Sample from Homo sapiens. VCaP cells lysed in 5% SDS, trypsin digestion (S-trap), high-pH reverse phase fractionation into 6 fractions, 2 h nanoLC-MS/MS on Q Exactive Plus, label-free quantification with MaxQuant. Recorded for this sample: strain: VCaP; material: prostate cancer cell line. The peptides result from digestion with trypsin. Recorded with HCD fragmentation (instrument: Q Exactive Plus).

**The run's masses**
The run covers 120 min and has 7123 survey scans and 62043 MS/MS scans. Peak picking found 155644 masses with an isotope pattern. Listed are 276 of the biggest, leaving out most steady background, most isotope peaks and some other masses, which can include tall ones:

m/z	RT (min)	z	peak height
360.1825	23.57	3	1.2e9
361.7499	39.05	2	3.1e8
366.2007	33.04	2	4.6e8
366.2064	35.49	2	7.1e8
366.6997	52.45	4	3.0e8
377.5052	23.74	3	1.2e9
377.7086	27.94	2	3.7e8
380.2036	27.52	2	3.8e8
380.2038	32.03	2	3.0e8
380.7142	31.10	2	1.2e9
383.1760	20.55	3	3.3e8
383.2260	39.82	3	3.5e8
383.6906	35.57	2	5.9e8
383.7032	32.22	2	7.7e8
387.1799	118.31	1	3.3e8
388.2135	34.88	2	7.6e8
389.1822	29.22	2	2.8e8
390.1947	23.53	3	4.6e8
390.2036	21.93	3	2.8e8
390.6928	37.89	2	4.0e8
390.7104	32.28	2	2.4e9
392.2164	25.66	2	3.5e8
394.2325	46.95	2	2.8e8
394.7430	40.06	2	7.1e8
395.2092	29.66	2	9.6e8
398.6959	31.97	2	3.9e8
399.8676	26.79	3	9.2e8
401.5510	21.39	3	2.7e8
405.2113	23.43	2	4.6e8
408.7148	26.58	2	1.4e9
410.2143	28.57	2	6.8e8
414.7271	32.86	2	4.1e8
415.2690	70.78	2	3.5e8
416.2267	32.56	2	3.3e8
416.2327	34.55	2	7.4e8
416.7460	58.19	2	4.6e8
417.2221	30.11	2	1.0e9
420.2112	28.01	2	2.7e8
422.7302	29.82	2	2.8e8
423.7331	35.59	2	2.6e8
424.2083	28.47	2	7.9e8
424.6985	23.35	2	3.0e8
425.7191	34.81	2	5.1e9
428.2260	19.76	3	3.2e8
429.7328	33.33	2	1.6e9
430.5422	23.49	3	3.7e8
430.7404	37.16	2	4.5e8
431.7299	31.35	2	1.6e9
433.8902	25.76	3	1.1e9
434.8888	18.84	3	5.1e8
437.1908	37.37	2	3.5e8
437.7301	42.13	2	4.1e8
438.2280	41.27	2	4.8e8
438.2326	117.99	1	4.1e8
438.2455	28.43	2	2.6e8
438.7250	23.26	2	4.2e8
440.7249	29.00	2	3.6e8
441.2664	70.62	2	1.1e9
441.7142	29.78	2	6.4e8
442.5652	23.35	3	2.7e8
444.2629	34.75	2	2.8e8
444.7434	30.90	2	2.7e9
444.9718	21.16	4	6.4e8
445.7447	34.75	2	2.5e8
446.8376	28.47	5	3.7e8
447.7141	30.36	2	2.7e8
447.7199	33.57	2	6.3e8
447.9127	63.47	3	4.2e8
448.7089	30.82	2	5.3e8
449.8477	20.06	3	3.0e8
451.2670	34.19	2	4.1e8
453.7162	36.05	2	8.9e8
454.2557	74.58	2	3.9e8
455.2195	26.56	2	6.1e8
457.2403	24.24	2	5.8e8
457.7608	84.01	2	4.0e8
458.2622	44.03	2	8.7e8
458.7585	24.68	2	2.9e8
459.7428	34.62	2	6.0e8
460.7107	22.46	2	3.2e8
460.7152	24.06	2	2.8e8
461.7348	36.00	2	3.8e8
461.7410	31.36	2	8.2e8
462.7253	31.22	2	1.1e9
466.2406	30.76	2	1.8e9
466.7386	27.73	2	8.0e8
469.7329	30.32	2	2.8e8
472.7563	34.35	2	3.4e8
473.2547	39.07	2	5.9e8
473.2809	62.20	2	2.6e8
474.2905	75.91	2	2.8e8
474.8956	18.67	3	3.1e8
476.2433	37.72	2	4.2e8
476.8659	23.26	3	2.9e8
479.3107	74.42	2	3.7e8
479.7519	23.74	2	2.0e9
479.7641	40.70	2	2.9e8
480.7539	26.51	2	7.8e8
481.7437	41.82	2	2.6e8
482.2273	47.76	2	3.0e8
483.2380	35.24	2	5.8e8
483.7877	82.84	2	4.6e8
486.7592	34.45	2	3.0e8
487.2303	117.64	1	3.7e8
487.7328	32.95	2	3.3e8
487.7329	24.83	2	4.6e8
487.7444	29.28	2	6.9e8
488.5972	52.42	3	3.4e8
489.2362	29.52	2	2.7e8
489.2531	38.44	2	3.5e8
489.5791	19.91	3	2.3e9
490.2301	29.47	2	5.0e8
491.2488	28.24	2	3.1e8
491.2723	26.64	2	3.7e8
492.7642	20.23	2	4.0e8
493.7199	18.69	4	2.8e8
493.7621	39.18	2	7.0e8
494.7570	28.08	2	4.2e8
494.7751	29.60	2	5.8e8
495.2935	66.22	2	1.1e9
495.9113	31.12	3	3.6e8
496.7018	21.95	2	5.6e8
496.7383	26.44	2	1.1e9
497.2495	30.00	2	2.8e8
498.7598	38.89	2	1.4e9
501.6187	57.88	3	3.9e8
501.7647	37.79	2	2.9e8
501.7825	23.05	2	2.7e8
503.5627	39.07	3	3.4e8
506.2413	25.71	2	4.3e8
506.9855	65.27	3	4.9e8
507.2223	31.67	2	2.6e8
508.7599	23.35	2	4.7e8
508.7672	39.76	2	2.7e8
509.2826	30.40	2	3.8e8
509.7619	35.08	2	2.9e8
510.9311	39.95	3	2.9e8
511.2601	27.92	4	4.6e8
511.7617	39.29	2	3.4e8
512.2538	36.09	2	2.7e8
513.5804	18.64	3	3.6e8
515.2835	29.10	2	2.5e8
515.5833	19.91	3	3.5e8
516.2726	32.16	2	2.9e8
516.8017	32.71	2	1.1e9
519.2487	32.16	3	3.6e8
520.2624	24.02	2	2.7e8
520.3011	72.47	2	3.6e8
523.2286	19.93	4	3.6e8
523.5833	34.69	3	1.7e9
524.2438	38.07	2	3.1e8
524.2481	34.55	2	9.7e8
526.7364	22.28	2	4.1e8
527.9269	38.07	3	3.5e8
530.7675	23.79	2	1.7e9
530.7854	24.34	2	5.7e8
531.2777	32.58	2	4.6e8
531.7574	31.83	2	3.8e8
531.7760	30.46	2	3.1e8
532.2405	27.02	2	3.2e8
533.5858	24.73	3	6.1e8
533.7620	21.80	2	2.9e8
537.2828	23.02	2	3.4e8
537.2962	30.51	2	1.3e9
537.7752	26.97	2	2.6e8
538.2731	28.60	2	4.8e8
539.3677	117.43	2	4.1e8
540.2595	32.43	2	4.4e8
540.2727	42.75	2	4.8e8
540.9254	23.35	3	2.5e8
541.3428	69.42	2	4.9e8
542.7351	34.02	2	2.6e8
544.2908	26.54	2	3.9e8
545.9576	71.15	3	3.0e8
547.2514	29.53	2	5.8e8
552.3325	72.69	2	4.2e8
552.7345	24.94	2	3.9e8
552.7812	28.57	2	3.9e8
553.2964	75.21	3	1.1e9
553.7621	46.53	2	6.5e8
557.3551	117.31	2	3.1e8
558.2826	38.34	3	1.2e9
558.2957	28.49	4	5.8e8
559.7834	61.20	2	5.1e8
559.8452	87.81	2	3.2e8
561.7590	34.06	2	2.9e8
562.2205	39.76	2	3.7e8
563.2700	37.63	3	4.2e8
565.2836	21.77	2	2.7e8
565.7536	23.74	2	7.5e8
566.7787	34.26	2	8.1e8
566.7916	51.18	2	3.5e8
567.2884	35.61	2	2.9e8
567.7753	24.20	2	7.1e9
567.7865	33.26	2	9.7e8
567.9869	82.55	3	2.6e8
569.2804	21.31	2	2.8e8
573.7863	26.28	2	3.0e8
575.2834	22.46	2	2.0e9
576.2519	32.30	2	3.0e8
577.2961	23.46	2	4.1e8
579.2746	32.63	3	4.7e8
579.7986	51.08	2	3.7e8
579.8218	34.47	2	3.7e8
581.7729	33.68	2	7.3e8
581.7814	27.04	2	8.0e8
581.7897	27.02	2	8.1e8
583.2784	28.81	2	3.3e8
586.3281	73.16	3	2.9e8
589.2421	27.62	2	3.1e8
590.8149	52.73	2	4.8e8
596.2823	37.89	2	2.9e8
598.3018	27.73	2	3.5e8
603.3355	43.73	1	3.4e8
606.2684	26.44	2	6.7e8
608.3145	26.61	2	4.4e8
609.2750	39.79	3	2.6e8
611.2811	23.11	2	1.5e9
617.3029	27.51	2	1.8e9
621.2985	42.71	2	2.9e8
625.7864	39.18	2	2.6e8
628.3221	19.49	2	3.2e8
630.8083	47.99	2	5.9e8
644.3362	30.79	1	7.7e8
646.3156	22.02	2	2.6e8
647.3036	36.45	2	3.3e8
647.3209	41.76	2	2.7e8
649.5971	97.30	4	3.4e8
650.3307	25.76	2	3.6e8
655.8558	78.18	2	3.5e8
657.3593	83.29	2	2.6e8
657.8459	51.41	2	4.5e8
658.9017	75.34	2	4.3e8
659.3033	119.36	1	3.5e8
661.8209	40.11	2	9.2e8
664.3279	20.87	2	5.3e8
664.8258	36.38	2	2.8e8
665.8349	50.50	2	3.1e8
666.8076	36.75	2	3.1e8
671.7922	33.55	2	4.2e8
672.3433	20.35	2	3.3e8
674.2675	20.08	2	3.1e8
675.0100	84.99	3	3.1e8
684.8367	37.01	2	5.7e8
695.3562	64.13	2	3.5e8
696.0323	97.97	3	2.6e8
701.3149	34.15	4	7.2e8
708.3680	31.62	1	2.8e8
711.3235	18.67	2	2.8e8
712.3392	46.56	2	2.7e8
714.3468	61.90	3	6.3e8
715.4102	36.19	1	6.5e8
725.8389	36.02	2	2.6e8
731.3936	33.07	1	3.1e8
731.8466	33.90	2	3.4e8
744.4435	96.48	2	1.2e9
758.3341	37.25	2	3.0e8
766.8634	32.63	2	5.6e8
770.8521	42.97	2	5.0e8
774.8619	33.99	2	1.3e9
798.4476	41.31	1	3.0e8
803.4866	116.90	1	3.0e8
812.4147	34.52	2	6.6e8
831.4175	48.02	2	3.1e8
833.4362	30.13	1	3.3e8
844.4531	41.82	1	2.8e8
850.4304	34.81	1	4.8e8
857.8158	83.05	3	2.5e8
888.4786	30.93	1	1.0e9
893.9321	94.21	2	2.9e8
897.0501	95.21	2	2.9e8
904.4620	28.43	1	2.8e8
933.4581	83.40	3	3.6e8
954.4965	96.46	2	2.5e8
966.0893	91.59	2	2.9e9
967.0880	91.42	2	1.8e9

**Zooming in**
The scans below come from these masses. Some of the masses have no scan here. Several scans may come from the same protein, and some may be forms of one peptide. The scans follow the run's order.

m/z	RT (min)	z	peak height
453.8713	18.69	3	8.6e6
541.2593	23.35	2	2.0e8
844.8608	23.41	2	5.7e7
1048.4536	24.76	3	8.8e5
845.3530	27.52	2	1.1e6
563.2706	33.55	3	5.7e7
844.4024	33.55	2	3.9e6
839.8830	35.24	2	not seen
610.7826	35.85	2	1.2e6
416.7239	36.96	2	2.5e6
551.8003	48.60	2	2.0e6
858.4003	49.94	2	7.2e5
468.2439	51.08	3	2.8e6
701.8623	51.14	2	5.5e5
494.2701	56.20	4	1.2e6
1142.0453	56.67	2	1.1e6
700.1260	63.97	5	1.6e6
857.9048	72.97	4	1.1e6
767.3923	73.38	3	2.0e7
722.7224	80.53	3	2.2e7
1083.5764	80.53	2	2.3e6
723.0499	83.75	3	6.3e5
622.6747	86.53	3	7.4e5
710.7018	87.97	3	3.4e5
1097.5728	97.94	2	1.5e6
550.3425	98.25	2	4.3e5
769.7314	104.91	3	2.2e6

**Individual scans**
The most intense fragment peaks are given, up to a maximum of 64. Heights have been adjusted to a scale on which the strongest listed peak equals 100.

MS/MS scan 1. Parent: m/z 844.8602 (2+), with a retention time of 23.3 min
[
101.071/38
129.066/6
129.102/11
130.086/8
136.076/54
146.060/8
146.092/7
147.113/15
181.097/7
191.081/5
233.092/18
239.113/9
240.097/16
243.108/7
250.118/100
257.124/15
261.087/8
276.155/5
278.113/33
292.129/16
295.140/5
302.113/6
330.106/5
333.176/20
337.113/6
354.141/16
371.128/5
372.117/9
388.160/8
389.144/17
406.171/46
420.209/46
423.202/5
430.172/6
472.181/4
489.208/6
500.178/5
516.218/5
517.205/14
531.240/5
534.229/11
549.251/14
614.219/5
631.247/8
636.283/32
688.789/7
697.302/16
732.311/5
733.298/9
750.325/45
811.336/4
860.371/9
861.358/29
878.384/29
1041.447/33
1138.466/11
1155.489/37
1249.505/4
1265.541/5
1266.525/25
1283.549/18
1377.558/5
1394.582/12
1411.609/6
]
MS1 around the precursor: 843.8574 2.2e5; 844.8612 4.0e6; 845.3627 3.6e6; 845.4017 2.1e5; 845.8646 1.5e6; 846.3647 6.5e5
Best hit: NYQQNYQNSESGEK (prob. 99%)
What each peak is: 147.113 = y_1+, 276.155 = y_2+, 333.176 = y_3+, 420.209 = y_4+, 549.251 = y_5+, 636.283 = y_6+, 750.325 = y_7+, 878.384 = y_8+, 1041.447 = y_9+, 1155.489 = y_10+, 1283.549 = y_11+, 1411.609 = y_12+, 278.113 = b_2+, 406.171 = b_3+, 534.229 = b_4+, 811.336 = b_6+, 129.102 = y_1-H2O+, 130.086 = y_1-NH3+, 531.240 = y_5-H2O+, 732.311 = y_7-H2O+, 733.298 = y_7-NH3+, 860.371 = y_8-H2O+, 861.358 = y_8-NH3+, 1138.466 = y_10-NH3+, 1265.541 = y_11-H2O+, 1266.525 = y_11-NH3+, 1394.582 = y_12-NH3+, 697.302 = y_12-H2O++, 261.087 = b_2-NH3+, 388.160 = b_3-H2O+, 389.144 = b_3-NH3+, 516.218 = b_4-H2O+, 517.205 = b_4-NH3+, 631.247 = b_5-NH3+, 250.118 = a_2+, 243.108 = int. QN, 257.124 = int. QQ, 292.129 = int. YQ, 101.071 = imm Q, 136.076 = imm Y

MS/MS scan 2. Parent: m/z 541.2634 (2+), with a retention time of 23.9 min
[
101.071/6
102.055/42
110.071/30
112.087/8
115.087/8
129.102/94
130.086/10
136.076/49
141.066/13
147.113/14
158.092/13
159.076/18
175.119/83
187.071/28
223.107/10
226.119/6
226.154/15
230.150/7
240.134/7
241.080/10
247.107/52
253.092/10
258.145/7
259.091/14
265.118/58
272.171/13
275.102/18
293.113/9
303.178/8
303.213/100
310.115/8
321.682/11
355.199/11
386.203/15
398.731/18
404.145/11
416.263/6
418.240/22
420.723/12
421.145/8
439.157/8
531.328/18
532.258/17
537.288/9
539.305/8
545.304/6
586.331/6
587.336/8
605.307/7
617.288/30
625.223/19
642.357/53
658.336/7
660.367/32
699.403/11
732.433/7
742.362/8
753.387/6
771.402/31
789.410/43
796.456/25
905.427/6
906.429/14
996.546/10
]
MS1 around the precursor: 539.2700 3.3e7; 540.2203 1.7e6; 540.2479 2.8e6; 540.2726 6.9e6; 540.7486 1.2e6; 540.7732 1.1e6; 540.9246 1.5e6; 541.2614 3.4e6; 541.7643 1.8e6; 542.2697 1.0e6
Best hit: EYEEIDKR (prob. 99%)
What each peak is: 175.119 = y_1+, 303.213 = y_2+, 418.240 = y_3+, 531.328 = y_4+, 660.367 = y_5+, 789.410 = y_6+, 293.113 = b_2+, 158.092 = y_1-NH3+, 642.357 = y_5-H2O+, 321.682 = y_5-H2O++, 771.402 = y_6-H2O+, 386.203 = y_6-H2O++, 275.102 = b_2-H2O+, 404.145 = b_3-H2O+, 102.055 = a_1+, 265.118 = a_2+, 532.258 = precursor-H2O++, 241.080 = int. EE-H2O, 259.091 = int. EE, 112.087 = imm R-NH3, 136.076 = imm Y

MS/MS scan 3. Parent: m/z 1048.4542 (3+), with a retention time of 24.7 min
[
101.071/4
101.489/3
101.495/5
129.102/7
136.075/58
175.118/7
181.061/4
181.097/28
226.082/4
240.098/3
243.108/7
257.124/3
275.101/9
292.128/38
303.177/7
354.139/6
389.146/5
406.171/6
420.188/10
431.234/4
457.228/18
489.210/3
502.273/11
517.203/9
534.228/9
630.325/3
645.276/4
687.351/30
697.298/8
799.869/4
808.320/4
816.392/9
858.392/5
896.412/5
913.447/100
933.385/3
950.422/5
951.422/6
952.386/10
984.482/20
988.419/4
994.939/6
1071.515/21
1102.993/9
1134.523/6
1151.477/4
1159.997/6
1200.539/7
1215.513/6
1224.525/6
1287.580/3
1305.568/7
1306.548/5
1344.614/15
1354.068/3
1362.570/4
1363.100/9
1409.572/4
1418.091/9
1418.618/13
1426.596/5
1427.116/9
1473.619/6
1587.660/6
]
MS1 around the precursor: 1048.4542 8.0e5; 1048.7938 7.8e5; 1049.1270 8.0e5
Best hit: YQQNYQNSESGEKNEGSESAPEGQAQQR (prob. 99%)
What each peak is: 175.118 = y_1+, 303.177 = y_2+, 431.234 = y_3+, 502.273 = y_4+, 630.325 = y_5+, 687.351 = y_6+, 816.392 = y_7+, 913.447 = y_8+, 457.228 = y_8++, 984.482 = y_9+, 1071.515 = y_10+, 1200.539 = y_11+, 1287.580 = y_12+, 1344.614 = y_13+, 858.392 = y_16++, 951.422 = y_18++, 994.939 = y_19++, 1102.993 = y_21++, 1159.997 = y_22++, 1305.568 = y_24++, 1362.570 = y_25++, 1426.596 = y_26++, 292.128 = b_2+, 420.188 = b_3+, 534.228 = b_4+, 697.298 = b_5+, 896.412 = y_8-NH3+, 1151.477 = y_22-NH3++, 1215.513 = y_23-NH3++, 1354.068 = y_25-NH3++, 1418.091 = y_26-NH3++, 275.101 = b_2-NH3+, 517.203 = b_4-NH3+, 808.320 = b_6-NH3+, 243.108 = int. QN, 257.124 = int. QQ, 406.171 = int. QNY, 101.071 = imm Q, 136.075 = imm Y

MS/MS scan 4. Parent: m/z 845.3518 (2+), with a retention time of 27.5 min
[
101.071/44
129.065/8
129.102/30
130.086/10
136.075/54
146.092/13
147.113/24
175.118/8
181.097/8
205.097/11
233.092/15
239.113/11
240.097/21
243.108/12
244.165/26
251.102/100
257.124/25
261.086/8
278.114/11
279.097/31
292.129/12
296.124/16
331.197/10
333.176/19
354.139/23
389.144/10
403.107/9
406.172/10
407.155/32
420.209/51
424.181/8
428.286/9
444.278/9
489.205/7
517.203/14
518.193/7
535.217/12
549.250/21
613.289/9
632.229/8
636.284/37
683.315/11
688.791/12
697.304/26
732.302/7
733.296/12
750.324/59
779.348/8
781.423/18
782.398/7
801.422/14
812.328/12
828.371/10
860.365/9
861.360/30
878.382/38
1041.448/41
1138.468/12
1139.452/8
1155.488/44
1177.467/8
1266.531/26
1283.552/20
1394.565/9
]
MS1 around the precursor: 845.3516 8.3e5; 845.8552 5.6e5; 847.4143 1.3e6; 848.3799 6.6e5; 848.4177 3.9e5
Compared with scan 1, this peptide measures about 0.98 Da heavier. Shared peaks include that scan's y_4+, y_5+, y_6+, y_7+, y_8+, y_9+, y_10+ and y_11+. Shifted by that mass: scan 1's b_2+ to 279.097, b_3+ to 407.155, b_4+ to 535.217, b_6+ to 812.328.
Best hit: N(deam)YQQNYQNSESGEK (prob. 95%)
What each peak is: 147.113 = y_1+, 333.176 = y_3+, 420.209 = y_4+, 549.250 = y_5+, 636.284 = y_6+, 750.324 = y_7+, 878.382 = y_8+, 1041.448 = y_9+, 1155.488 = y_10+, 1283.552 = y_11+, 279.097 = b_2+, 407.155 = b_3+, 535.217 = b_4+, 812.328 = b_6+, 129.102 = y_1-H2O+, 130.086 = y_1-NH3+, 733.296 = y_7-NH3+, 860.365 = y_8-H2O+, 861.360 = y_8-NH3+, 1138.468 = y_10-NH3+, 1266.531 = y_11-NH3+, 1394.565 = y_12-NH3+, 697.304 = y_12-H2O++, 261.086 = b_2-H2O+, 389.144 = b_3-H2O+, 517.203 = b_4-H2O+, 518.193 = b_4-NH3+, 632.229 = b_5-NH3+, 251.102 = a_2+, 243.108 = int. QN, 257.124 = int. QQ, 278.114 = int. NY, 292.129 = int. YQ, 406.172 = int. QNY, 101.071 = imm Q, 136.075 = imm Y

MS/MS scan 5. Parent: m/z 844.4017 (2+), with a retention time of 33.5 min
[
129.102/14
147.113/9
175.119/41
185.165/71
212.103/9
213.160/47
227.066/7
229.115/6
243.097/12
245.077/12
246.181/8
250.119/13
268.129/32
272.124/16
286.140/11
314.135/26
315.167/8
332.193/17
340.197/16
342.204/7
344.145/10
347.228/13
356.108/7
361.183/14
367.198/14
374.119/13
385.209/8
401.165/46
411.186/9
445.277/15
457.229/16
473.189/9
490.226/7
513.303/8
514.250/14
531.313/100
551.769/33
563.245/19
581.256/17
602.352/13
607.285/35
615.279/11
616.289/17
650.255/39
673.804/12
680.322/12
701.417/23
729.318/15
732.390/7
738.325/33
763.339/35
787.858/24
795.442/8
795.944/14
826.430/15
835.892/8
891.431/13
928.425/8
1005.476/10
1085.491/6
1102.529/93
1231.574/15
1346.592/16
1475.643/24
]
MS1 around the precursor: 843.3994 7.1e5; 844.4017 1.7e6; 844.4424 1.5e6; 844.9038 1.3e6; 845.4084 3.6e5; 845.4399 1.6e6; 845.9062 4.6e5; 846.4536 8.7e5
Best hit: IVEDEPNKIC(cam)EADR (prob. 99%)
What each peak is: 175.119 = y_1+, 361.183 = y_3+, 490.226 = y_4+, 650.255 = y_5+, 763.339 = y_6+, 891.431 = y_7+, 1005.476 = y_8+, 1102.529 = y_9+, 551.769 = y_9++, 1231.574 = y_10+, 616.289 = y_10++, 1346.592 = y_11+, 673.804 = y_11++, 1475.643 = y_12+, 738.325 = y_12++, 787.858 = y_13++, 213.160 = b_2+, 342.204 = b_3+, 457.229 = b_4+, 607.285 = y_10-H2O++, 729.318 = y_12-H2O++, 185.165 = a_2+, 835.892 = precursor-NH3++, 212.103 = int. PN, 227.066 = int. ED-H2O, 245.077 = int. ED, 340.197 = int. PNK, 344.145 = int. VED, 356.108 = int. EDE-H2O, 374.119 = int. EDE, 473.189 = int. VEDE

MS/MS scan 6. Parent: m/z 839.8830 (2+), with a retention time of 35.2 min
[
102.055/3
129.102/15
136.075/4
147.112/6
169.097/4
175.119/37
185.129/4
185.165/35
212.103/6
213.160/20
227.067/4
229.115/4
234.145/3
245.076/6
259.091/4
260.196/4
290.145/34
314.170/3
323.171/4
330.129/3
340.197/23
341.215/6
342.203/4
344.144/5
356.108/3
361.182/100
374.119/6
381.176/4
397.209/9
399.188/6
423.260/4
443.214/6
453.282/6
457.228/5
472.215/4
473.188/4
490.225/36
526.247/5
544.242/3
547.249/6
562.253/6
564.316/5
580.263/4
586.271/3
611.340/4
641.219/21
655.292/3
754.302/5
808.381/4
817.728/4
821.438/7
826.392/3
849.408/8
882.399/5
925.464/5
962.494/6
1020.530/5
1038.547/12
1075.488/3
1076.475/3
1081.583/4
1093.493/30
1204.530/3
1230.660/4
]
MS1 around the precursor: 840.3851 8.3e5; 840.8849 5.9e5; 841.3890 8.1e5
Compared with scan 5, the neutral mass is about 9.04 Da lighter. The peaks in common include scan 5's b_2+, b_3+, b_4+, y_1+, y_3+ and y_4+. Shifted by that mass, divided by the ion's charge: scan 5's y_5+ to 641.219, y_6+ to 754.302, y_7+ to 882.399, y_9+ to 1093.493, y_9++ to 547.249.
Best hit: IVEDEPNKIC(triox)EADR (prob. 90%)
What each peak is: 175.119 = y_1+, 290.145 = y_2+, 361.182 = y_3+, 490.225 = y_4+, 641.219 = y_5+, 754.302 = y_6+, 882.399 = y_7+, 1093.493 = y_9+, 547.249 = y_9++, 213.160 = b_2+, 342.203 = b_3+, 457.228 = b_4+, 586.271 = b_5+, 925.464 = b_8+, 1038.547 = b_9+, 472.215 = y_4-H2O+, 1075.488 = y_9-H2O+, 1076.475 = y_9-NH3+, 1204.530 = y_10-H2O+, 1020.530 = b_9-H2O+, 185.165 = a_2+, 212.103 = int. PN, 227.067 = int. ED-H2O, 245.076 = int. ED, 340.197 = int. PNK, 344.144 = int. VED, 356.108 = int. EDE-H2O, 374.119 = int. EDE, 453.282 = int. PNKI, 473.188 = int. VEDE, 102.055 = imm E

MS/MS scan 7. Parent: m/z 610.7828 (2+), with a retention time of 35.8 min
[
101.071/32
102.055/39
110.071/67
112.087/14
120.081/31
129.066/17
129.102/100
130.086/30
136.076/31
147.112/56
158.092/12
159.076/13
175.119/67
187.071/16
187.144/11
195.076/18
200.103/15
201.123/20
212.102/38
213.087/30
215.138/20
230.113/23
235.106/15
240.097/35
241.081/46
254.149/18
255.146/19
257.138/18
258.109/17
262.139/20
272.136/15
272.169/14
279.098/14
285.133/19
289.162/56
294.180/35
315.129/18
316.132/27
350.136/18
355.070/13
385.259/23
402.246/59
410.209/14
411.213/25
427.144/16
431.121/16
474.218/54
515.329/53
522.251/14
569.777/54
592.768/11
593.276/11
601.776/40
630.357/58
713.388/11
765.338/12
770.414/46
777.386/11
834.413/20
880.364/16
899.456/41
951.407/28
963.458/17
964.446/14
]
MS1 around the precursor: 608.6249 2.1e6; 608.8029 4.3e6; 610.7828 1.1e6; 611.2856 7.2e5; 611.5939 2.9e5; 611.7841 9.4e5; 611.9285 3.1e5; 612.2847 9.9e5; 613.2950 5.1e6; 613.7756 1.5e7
Best hit: QEEGM(ox)DLINR (prob. 99%)
What each peak is: 175.119 = y_1+, 289.162 = y_2+, 402.246 = y_3+, 515.329 = y_4+, 630.357 = y_5+, 777.386 = y_6+, 834.413 = y_7+, 963.458 = y_8+, 258.109 = b_2+, 158.092 = y_1-NH3+, 272.136 = y_2-NH3+, 770.414 = y_7-CH4SO+, 899.456 = y_8-CH4SO+, 240.097 = b_2-H2O+, 241.081 = b_2-NH3+, 427.144 = b_4-NH3+, 101.071 = a_1+, 230.113 = a_2+, 601.776 = precursor-H2O++, 102.055 = imm E, 112.087 = imm R-NH3

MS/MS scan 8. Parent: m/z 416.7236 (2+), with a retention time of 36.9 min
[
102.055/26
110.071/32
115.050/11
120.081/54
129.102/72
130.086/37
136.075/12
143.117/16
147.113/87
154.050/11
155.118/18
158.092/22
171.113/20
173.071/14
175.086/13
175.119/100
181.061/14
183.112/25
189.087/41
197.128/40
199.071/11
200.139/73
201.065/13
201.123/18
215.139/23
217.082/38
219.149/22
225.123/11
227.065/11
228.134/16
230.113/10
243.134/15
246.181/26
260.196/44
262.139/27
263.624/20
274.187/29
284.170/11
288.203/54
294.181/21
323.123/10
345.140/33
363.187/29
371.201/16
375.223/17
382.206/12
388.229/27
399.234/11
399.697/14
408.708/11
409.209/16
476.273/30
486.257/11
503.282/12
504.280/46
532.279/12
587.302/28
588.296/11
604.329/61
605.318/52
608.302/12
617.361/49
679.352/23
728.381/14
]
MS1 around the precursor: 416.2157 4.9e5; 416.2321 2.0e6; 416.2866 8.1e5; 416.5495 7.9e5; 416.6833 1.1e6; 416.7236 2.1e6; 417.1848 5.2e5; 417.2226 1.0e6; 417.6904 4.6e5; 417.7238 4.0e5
Best hit: NLELTDK (prob. 99%)
What each peak is: 147.113 = y_1+, 262.139 = y_2+, 363.187 = y_3+, 476.273 = y_4+, 605.318 = y_5+, 228.134 = b_2+, 129.102 = y_1-H2O+, 130.086 = y_1-NH3+, 587.302 = y_5-H2O+, 200.139 = a_2+, 102.055 = imm E

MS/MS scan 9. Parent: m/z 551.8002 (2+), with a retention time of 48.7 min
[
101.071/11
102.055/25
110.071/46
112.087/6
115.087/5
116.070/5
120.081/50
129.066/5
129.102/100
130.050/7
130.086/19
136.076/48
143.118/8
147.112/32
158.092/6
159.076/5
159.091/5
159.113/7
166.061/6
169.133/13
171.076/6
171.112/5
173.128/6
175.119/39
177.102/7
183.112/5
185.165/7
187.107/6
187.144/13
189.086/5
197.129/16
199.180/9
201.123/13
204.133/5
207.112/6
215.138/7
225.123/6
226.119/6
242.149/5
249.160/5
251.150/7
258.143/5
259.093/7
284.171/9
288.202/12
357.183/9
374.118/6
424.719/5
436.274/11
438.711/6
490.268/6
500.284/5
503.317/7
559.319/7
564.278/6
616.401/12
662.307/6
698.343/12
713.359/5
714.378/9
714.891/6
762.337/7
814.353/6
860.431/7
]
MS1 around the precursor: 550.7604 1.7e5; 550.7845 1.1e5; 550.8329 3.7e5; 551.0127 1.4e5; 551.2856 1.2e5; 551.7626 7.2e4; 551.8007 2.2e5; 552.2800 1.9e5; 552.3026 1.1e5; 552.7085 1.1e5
Best hit: (fo)-TEDIIIKDK (prob. 70%)
What each peak is: 147.112 = y_1+, 503.317 = y_4+, 616.401 = y_5+, 130.050 = b_1+, 259.093 = b_2+, 374.118 = b_3+, 129.102 = y_1-H2O+, 130.086 = y_1-NH3+, 102.055 = a_1+

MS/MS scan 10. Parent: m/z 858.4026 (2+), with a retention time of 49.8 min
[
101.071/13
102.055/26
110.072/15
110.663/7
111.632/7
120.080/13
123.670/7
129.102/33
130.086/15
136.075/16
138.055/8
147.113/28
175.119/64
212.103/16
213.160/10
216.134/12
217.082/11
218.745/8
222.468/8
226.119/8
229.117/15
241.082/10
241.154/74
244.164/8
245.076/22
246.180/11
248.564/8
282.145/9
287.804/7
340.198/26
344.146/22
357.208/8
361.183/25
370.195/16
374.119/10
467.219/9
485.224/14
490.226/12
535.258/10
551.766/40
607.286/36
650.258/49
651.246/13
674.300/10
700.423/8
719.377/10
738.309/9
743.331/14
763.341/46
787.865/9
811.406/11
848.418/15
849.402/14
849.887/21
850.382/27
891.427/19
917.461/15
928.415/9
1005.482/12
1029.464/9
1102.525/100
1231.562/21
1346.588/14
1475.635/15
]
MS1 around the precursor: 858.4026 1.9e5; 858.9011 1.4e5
Against scan 5, the neutral mass is about 28.00 Da heavier. Recurring here: scan 5's y_7+, y_8+, y_9+, y_9++, y_10+, y_11+, y_12+ and y_13++. Shifted by that mass: scan 5's b_2+ to 241.154, b_3+ to 370.195, b_4+ to 485.224.
Best hit: (fo)-IVEDEPNKIC(cam)EADR (prob. 85%)
What each peak is: 175.119 = y_1+, 361.183 = y_3+, 490.226 = y_4+, 650.258 = y_5+, 763.341 = y_6+, 891.427 = y_7+, 1005.482 = y_8+, 1102.525 = y_9+, 551.766 = y_9++, 1231.562 = y_10+, 1346.588 = y_11+, 1475.635 = y_12+, 787.865 = y_13++, 241.154 = b_2+, 370.195 = b_3+, 485.224 = b_4+, 607.286 = y_10-H2O++, 467.219 = b_4-H2O+, 213.160 = a_2+, 849.402 = precursor-H2O++, 849.887 = precursor-NH3++, 212.103 = int. PN, 217.082 = int. ED-CO, 229.117 = int. VE, 245.076 = int. ED, 340.198 = int. PNK, 344.146 = int. VED, 374.119 = int. EDE, 102.055 = imm E, 850.382 = precursor-NH3++ isotope

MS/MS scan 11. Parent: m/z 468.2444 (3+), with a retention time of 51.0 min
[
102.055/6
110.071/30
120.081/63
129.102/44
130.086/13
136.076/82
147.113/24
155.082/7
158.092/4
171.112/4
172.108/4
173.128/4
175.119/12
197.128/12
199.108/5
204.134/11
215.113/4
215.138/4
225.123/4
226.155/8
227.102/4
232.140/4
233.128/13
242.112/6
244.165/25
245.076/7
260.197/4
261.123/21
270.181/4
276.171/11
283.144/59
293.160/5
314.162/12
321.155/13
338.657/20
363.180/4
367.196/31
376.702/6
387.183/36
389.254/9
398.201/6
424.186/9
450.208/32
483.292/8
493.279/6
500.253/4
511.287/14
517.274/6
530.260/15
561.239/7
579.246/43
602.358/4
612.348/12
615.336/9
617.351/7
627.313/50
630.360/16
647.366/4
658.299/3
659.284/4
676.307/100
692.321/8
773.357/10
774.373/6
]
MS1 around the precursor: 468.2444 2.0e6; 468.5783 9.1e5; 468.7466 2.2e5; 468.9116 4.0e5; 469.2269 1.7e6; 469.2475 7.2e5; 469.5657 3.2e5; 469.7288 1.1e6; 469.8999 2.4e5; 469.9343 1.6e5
Best hit: FKIPGSPPESMGR (prob. 99%)
What each peak is: 175.119 = y_1+, 232.140 = y_2+, 363.180 = y_3+, 450.208 = y_4+, 676.307 = y_6+, 338.657 = y_6++, 773.357 = y_7+, 387.183 = y_7++, 276.171 = b_2+, 389.254 = b_3+, 630.360 = b_6+, 158.092 = y_1-NH3+, 215.113 = y_2-NH3+, 561.239 = y_5-H2O+, 658.299 = y_6-H2O+, 659.284 = y_6-NH3+, 612.348 = b_6-H2O+, 242.112 = int. PGS, 102.055 = imm E, 120.081 = imm F

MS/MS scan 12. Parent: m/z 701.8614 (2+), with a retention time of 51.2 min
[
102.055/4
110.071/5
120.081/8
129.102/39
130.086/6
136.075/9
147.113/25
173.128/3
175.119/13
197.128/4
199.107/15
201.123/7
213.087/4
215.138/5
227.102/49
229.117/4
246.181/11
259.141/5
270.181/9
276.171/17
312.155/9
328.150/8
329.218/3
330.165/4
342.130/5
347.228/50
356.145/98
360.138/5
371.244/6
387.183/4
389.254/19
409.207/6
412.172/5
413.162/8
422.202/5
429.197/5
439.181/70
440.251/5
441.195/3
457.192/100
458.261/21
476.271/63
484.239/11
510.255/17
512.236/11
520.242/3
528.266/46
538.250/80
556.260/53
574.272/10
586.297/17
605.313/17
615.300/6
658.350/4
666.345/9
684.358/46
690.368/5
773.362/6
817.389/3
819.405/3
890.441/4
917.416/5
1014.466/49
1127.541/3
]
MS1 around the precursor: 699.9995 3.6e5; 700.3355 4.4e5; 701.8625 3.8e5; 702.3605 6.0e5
Same neutral mass as scan 11, in a different charge state and at about the same time. Shared peaks include scan 11's b_2+, b_3+, y_1+, y_7+ and y_7++.
Best hit: FKIPGSPPESMGR (prob. 90%)
What each peak is: 175.119 = y_1+, 773.362 = y_7+, 387.183 = y_7++, 917.416 = y_9+, 1014.466 = y_10+, 1127.541 = y_11+, 276.171 = b_2+, 389.254 = b_3+, 586.297 = b_11++, 259.141 = b_2-NH3+, 371.244 = b_3-H2O+, 102.055 = imm E, 120.081 = imm F

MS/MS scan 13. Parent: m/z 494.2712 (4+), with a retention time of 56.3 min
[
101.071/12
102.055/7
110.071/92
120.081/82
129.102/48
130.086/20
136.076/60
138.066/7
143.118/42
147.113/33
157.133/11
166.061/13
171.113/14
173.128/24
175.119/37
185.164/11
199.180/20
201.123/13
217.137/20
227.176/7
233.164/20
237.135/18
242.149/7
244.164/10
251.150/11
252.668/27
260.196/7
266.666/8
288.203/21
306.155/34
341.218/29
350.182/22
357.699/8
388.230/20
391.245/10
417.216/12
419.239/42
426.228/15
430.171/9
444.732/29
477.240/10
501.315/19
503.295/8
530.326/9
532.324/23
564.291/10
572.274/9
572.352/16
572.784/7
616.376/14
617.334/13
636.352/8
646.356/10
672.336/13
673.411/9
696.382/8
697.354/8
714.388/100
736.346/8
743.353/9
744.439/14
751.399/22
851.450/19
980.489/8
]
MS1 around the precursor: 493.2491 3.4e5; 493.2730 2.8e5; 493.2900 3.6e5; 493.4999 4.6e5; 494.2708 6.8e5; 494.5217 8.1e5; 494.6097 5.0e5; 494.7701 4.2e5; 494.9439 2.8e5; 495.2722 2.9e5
Best hit: PAHLIVSLYEHPSINQR (prob. 99%)
What each peak is: 175.119 = y_1+, 417.216 = y_3+, 617.334 = y_5+, 714.388 = y_6+, 357.699 = y_6++, 851.450 = y_7+, 426.228 = y_7++, 980.489 = y_8+, 572.274 = y_9++, 672.336 = y_11++, 306.155 = b_3+, 419.239 = b_4+, 532.324 = b_5+, 266.666 = b_5++, 696.382 = y_6-H2O+, 697.354 = y_6-NH3+, 391.245 = a_4+, 430.171 = int. YEH, 101.071 = imm Q, 102.055 = imm E, 110.071 = imm H, 136.076 = imm Y

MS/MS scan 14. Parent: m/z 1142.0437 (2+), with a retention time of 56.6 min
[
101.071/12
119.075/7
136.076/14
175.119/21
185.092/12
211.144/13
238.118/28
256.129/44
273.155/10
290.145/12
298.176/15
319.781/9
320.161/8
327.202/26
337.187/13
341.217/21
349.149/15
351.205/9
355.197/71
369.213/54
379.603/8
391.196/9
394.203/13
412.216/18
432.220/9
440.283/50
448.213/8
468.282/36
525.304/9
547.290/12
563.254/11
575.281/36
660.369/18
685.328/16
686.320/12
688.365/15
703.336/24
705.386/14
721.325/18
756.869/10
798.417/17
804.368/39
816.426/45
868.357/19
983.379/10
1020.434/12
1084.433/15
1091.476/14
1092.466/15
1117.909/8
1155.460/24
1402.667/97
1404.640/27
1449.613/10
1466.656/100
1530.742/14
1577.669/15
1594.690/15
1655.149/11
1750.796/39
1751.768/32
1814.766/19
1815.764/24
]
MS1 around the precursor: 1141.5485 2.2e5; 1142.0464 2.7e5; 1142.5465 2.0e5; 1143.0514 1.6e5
Best hit: unknown
Several fragments fit a peptide of similar m/z: IPSAVGYQPTLATDM(ox)GTMQER (2+, m/z 1141.55): 175.119 = y_1+, 211.144 = b_2+, 298.176 = b_3+, 369.213 = b_4+, 432.220 = y_3+, 468.282 = b_5+, 525.304 = b_6+, 688.365 = b_7+, 721.325 = y_6+, 816.426 = b_8+, 1084.433 = y_9+, 1466.656 = y_13+

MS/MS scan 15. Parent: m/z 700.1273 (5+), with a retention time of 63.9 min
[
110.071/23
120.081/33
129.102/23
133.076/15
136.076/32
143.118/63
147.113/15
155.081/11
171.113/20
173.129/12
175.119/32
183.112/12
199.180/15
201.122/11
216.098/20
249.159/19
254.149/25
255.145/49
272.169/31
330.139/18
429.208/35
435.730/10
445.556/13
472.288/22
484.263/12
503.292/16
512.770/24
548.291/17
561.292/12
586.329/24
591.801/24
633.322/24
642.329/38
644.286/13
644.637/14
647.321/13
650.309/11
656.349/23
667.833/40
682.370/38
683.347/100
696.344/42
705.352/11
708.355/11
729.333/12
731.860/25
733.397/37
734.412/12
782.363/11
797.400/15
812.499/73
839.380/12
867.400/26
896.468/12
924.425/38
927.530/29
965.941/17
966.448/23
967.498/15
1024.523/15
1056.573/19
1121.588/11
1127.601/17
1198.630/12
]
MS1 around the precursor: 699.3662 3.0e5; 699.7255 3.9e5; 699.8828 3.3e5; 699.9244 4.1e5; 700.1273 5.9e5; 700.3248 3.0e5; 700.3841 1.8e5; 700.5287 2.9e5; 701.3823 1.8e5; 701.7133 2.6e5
Best hit: no confident match

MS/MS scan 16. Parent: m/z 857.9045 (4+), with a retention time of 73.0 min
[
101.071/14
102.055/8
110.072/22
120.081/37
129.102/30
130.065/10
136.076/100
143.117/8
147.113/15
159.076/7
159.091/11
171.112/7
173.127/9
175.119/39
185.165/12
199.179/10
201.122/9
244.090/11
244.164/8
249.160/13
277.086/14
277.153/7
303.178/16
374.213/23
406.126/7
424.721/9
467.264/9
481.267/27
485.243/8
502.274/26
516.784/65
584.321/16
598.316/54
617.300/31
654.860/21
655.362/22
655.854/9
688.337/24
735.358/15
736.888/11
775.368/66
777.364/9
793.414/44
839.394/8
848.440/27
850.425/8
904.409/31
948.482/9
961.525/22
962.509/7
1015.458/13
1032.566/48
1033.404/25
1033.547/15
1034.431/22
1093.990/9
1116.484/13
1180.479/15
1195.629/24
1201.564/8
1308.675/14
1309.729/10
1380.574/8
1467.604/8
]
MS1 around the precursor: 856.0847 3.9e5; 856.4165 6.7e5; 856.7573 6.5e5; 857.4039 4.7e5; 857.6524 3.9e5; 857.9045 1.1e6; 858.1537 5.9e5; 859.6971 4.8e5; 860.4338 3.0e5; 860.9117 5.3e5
Best hit: AFIHHELLAYLYSSADQSSLM(ox)EESADQAQR with an M+2 precursor (prob. 95%)
What each peak is: 175.119 = y_1+, 303.178 = y_2+, 374.213 = y_3+, 502.274 = y_4+, 617.300 = y_5+, 688.337 = y_6+, 775.368 = y_7+, 904.409 = y_8+, 1180.479 = y_10+, 1116.484 = y_20++, 735.358 = b_6+, 848.440 = b_7+, 424.721 = b_7++, 961.525 = b_8+, 481.267 = b_8++, 1032.566 = b_9+, 516.784 = b_9++, 1195.629 = b_10+, 598.316 = b_10++, 654.860 = b_11++, 485.243 = y_4-NH3+, 159.076 = int. SA, 173.127 = int. SL-CO, 201.122 = int. SL, 249.160 = int. YL-CO, 277.086 = int. M(ox)E, 277.153 = int. YL, 406.126 = int. M(ox)EE, 101.071 = imm Q, 102.055 = imm E, 110.072 = imm H, 120.081 = imm F, 136.076 = imm Y, 655.362 = b_11++ isotope

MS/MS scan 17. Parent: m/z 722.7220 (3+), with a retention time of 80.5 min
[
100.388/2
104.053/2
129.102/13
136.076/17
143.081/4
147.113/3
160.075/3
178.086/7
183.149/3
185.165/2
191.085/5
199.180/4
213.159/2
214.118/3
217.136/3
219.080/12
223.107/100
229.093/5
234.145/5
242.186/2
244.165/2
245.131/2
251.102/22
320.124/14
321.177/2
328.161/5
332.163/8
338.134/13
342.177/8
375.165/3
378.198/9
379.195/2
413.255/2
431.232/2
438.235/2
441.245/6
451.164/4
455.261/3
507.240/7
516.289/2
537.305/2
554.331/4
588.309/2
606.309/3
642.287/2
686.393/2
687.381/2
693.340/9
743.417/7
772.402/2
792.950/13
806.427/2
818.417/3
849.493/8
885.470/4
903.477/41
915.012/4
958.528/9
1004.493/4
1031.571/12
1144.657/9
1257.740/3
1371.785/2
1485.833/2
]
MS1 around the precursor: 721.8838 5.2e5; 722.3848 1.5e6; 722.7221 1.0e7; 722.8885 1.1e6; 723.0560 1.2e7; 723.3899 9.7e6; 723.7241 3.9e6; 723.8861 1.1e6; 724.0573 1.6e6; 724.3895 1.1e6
Best hit: SYSMIVNNLLKPISVEGSSK (prob. 99%)
What each peak is: 147.113 = y_1+, 234.145 = y_2+, 321.177 = y_3+, 378.198 = y_4+, 507.240 = y_5+, 606.309 = y_6+, 693.340 = y_7+, 806.427 = y_8+, 903.477 = y_9+, 1031.571 = y_10+, 516.289 = y_10++, 1144.657 = y_11+, 1257.740 = y_12+, 1371.785 = y_13+, 686.393 = y_13++, 1485.833 = y_14+, 743.417 = y_14++, 792.950 = y_15++, 849.493 = y_16++, 915.012 = y_17++, 958.528 = y_18++, 251.102 = b_2+, 338.134 = b_3+, 129.102 = y_1-H2O+, 885.470 = y_9-H2O+, 320.124 = b_3-H2O+, 451.164 = b_4-H2O+, 1004.493 = b_9-H2O+, 223.107 = a_2+, 185.165 = int. IV-CO, 191.085 = int. SM-CO, 213.159 = int. IV, 214.118 = int. VN, 217.136 = int. MI-CO, 219.080 = int. SM, 229.093 = int. NN, 242.186 = int. LK, 245.131 = int. MI, 328.161 = int. VNN, 332.163 = int. SMI, 342.177 = int. NNL, 431.232 = int. SMIV, 441.245 = int. IVNN, 455.261 = int. NNLL, 104.053 = imm M, 136.076 = imm Y

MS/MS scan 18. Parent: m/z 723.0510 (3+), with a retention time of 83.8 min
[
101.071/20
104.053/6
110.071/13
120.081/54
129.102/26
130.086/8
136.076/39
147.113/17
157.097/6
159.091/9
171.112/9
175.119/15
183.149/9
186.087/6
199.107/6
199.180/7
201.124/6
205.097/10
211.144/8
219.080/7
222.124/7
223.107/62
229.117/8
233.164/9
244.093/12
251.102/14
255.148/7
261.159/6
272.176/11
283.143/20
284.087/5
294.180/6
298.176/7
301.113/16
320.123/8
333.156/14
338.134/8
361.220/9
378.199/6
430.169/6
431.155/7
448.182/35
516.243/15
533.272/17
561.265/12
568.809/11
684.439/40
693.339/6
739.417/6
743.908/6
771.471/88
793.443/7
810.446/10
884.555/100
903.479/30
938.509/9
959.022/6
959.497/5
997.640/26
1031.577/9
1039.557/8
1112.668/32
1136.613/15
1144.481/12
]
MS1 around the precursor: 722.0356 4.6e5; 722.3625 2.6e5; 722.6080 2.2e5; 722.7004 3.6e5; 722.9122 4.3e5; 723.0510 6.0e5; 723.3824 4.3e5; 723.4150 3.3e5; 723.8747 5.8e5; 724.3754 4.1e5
Best hit: SYSMIVN(deam)NLLKPISVEGSSK (prob. 45%); SYSMIVNN(deam)LLKPISVEGSSK (prob. 45%)
Too few site-determining ions to place the modification firmly.
What each peak is for the first candidate: 147.113 = y_1+, 378.199 = y_4+, 693.339 = y_7+, 903.479 = y_9+, 1031.577 = y_10+, 743.908 = y_14++, 793.443 = y_15++, 959.022 = y_18++, 251.102 = b_2+, 338.134 = b_3+, 129.102 = y_1-H2O+, 130.086 = y_1-NH3+, 320.123 = b_3-H2O+, 223.107 = a_2+, 298.176 = int. PIS, 104.053 = imm M, 136.076 = imm Y

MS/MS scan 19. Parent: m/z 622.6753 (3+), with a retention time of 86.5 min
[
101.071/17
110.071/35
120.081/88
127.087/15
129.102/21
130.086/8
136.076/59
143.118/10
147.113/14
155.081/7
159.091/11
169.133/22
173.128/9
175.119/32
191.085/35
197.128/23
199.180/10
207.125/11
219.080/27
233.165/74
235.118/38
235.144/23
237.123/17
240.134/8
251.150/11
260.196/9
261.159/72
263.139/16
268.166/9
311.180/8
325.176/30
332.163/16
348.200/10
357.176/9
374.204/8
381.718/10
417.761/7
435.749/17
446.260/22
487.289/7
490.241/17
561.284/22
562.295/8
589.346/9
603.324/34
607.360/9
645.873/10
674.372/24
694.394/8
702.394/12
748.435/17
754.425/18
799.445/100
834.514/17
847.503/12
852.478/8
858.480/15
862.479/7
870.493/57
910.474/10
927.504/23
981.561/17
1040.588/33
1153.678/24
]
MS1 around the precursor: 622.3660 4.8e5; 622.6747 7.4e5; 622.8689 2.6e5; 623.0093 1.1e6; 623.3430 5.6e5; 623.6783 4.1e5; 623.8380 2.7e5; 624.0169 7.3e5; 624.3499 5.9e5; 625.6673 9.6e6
Best hit: M(ox)ALFPHLLQPVLWER (prob. 99%)
What each peak is: 175.119 = y_1+, 490.241 = y_3+, 603.324 = y_4+, 702.394 = y_5+, 799.445 = y_6+, 927.504 = y_7+, 1040.588 = y_8+, 1153.678 = y_9+, 645.873 = y_10++, 694.394 = y_11++, 219.080 = b_2+, 332.163 = b_3+, 357.176 = b_6++, 910.474 = y_7-NH3+, 155.081 = b_2-CH4SO+, 268.166 = b_3-CH4SO+, 191.085 = a_2+, 348.200 = int. PHL, 589.346 = int. PHLLQ, 101.071 = imm Q, 110.071 = imm H, 120.081 = imm F, 159.091 = imm W

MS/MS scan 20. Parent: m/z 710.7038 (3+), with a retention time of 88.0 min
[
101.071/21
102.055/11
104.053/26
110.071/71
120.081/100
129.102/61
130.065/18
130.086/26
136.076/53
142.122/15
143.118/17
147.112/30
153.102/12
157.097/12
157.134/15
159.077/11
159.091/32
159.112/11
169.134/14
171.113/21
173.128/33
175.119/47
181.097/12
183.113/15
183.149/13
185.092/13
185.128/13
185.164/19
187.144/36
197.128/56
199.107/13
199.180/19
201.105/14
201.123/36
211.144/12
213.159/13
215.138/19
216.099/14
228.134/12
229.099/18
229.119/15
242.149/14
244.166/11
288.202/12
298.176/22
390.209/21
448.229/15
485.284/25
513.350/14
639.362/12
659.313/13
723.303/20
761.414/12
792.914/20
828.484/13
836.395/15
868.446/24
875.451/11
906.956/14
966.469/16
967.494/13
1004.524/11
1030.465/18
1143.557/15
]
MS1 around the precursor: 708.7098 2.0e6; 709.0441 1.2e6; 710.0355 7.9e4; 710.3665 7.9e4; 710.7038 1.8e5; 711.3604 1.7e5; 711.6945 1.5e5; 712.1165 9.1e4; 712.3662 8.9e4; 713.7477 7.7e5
Best hit: LTTPMLQSLLGHLAM(ox)DSQR with an M+2 precursor (prob. 99%)
What each peak is: 175.119 = y_1+, 390.209 = y_3+, 723.303 = y_6+, 836.395 = y_7+, 1030.465 = y_9+, 1143.557 = y_10+, 792.914 = y_14++, 906.956 = y_16++, 215.138 = b_2+, 659.313 = y_6-CH4SO+, 966.469 = y_9-CH4SO+, 197.128 = b_2-H2O+, 298.176 = b_3-H2O+, 639.362 = b_6-H2O+, 187.144 = a_2+, 101.071 = imm Q, 104.053 = imm M, 110.071 = imm H

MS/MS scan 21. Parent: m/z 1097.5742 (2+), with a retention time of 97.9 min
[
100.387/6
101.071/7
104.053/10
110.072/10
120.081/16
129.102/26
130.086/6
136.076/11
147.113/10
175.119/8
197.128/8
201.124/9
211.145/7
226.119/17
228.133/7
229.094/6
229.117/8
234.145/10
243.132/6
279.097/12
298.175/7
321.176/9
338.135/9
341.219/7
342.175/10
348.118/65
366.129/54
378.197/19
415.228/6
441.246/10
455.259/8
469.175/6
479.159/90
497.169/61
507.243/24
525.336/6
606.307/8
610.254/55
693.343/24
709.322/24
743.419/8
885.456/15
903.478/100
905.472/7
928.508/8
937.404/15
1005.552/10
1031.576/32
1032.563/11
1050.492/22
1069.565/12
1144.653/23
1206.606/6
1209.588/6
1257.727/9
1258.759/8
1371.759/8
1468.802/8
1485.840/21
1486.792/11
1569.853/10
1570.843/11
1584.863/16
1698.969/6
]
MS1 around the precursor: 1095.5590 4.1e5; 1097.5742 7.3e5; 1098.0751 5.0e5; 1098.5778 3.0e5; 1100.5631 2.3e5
Relative to scan 17, this peptide measures about 27.99 Da heavier. Shared peaks include scan 17's y_6+, y_7+, y_9+, y_10+, y_11+, y_12+, y_14+ and y_14++. Moved by the same mass: scan 17's b_2+ to 279.097, b_3+ to 366.129.
Best hit: (fo)-SYSMIVNNLLKPISVEGSSK (prob. 90%)
What each peak is: 147.113 = y_1+, 234.145 = y_2+, 321.176 = y_3+, 378.197 = y_4+, 507.243 = y_5+, 606.307 = y_6+, 693.343 = y_7+, 903.478 = y_9+, 1031.576 = y_10+, 1144.653 = y_11+, 1257.727 = y_12+, 1485.840 = y_14+, 743.419 = y_14++, 279.097 = b_2+, 366.129 = b_3+, 497.169 = b_4+, 610.254 = b_5+, 709.322 = b_6+, 937.404 = b_8+, 1050.492 = b_9+, 129.102 = y_1-H2O+, 130.086 = y_1-NH3+, 885.456 = y_9-H2O+, 1468.802 = y_14-NH3+, 348.118 = b_3-H2O+, 479.159 = b_4-H2O+, 1570.843 = b_14-H2O+, 338.135 = a_3+, 469.175 = a_4+, 201.124 = int. IS, 211.145 = int. PI, 228.133 = int. NL, 229.094 = int. NN, 229.117 = int. VE, 298.175 = int. PIS, 341.219 = int. NLL, 342.175 = int. NNL, 441.246 = int. IVNN, 455.259 = int. NNLL, 104.053 = imm M, 136.076 = imm Y

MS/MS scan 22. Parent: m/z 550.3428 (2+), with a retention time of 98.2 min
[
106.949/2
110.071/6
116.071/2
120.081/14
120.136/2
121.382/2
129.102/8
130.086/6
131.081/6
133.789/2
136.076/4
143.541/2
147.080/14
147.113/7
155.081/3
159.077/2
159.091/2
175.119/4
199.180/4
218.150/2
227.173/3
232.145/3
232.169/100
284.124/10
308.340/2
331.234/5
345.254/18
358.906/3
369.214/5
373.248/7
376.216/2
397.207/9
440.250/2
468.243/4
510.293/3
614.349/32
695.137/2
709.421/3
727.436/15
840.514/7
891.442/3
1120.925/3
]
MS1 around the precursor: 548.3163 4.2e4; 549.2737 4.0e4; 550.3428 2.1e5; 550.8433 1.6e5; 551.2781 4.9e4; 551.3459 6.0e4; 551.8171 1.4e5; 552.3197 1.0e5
Best hit: unknown

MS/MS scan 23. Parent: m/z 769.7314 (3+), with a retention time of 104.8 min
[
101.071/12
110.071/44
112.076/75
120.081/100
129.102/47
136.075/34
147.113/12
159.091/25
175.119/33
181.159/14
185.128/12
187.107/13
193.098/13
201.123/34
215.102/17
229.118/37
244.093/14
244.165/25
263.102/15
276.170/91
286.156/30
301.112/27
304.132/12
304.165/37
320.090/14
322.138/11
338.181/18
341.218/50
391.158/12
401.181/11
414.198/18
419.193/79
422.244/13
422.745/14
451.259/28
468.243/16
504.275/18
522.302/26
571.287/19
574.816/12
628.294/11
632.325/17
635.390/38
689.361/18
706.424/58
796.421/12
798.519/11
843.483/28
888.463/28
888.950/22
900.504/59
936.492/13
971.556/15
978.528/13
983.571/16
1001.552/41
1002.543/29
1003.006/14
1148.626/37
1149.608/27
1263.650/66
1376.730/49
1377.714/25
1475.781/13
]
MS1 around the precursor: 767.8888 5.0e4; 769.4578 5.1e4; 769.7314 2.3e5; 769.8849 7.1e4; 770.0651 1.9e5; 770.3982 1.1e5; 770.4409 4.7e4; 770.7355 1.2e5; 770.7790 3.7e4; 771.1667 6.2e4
Best hit: (fo)-KFDLGQDVIDFTGHALALYR (prob. 80%); K(fo)FDLGQDVIDFTGHALALYR (prob. 5%)
Too few site-determining ions to place the modification firmly.
What each peak is for the first candidate: 175.119 = y_1+, 338.181 = y_2+, 451.259 = y_3+, 522.302 = y_4+, 635.390 = y_5+, 706.424 = y_6+, 843.483 = y_7+, 422.244 = y_7++, 900.504 = y_8+, 1001.552 = y_9+, 1148.626 = y_10+, 574.816 = y_10++, 1263.650 = y_11+, 632.325 = y_11++, 1376.730 = y_12+, 1475.781 = y_13+, 888.463 = y_16++, 304.165 = b_2+, 419.193 = b_3+, 936.492 = y_17-NH3++, 286.156 = b_2-H2O+, 401.181 = b_3-H2O+, 571.287 = b_5-H2O+, 129.102 = a_1+, 276.170 = a_2+, 185.128 = int. AL, 187.107 = int. DV-CO, 201.123 = int. DL-CO, 215.102 = int. DV, 229.118 = int. DL, 244.093 = int. QD, 263.102 = int. FD, 301.112 = int. GQD, 414.198 = int. DLGQ, 101.071 = imm Q, 110.071 = imm H, 120.081 = imm F, 136.075 = imm Y, 422.745 = y_7++ isotope

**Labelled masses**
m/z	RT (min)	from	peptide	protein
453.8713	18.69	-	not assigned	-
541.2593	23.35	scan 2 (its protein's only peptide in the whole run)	EYEEIDKR	ATP11B (rests on one peptide)
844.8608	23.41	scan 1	NYQQNYQNSESGEK	YBX1
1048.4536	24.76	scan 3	YQQNYQNSESGEKNEGSESAPEGQAQQR	YBX1
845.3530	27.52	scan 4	N(deam)YQQNYQNSESGEK	YBX1
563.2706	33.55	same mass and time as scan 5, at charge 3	IVEDEPNKIC(cam)EADR	CSE1L
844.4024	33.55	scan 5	IVEDEPNKIC(cam)EADR	CSE1L
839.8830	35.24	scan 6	IVEDEPNKIC(triox)EADR	CSE1L
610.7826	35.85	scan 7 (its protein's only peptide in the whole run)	QEEGM(ox)DLINR	PABIR1 (rests on one peptide)
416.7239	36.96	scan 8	NLELTDK	KNTC1
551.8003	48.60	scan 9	(fo)-TEDIIIKDK (uncertain)	LARS1, if the peptide is right
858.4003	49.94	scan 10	(fo)-IVEDEPNKIC(cam)EADR	CSE1L
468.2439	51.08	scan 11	FKIPGSPPESMGR	GDI2
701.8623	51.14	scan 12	FKIPGSPPESMGR	GDI2
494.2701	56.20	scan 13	PAHLIVSLYEHPSINQR	KNTC1
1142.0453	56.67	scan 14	not assigned	-
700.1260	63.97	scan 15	not assigned	-
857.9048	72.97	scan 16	AFIHHELLAYLYSSADQSSLM(ox)EESADQAQR with an M+2 precursor	DNM2
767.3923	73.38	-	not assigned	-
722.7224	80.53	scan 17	SYSMIVNNLLKPISVEGSSK	CACYBP
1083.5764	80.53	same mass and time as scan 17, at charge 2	SYSMIVNNLLKPISVEGSSK	CACYBP
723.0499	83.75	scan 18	SYSMIVN(deam)NLLKPISVEGSSK (site uncertain)	CACYBP
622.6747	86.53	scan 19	M(ox)ALFPHLLQPVLWER	CSE1L
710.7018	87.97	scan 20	LTTPMLQSLLGHLAM(ox)DSQR with an M+2 precursor	TELO2
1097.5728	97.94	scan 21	(fo)-SYSMIVNNLLKPISVEGSSK	CACYBP
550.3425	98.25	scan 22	not assigned	-
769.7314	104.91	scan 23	(fo)-KFDLGQDVIDFTGHALALYR (site uncertain)	GDI2 (or a close relative)

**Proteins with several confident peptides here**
- Scans 1, 3 and 4: 2 peptides of Y-box-binding protein 1 (YBX1, P67809). These scans cover residues 157-185 of its 324 residues.
- Scans 5, 6, 10 and 19: 2 peptides of Exportin-2 (CSE1L, P55060). These scans cover residues 76-89 and 683-697 of its 971 residues.
- Scans 8 and 13: 2 peptides of Kinetochore-associated protein 1 (KNTC1, P50748). These scans cover residues 633-639 and 1769-1785 of its 2209 residues.
- Scans 11, 12 and 23: 2 peptides of Rab GDP dissociation inhibitor beta (GDI2, P50395). These scans cover residues 56-68 and 174-193 of its 445 residues. 1 of the peptides could also come from a close relative.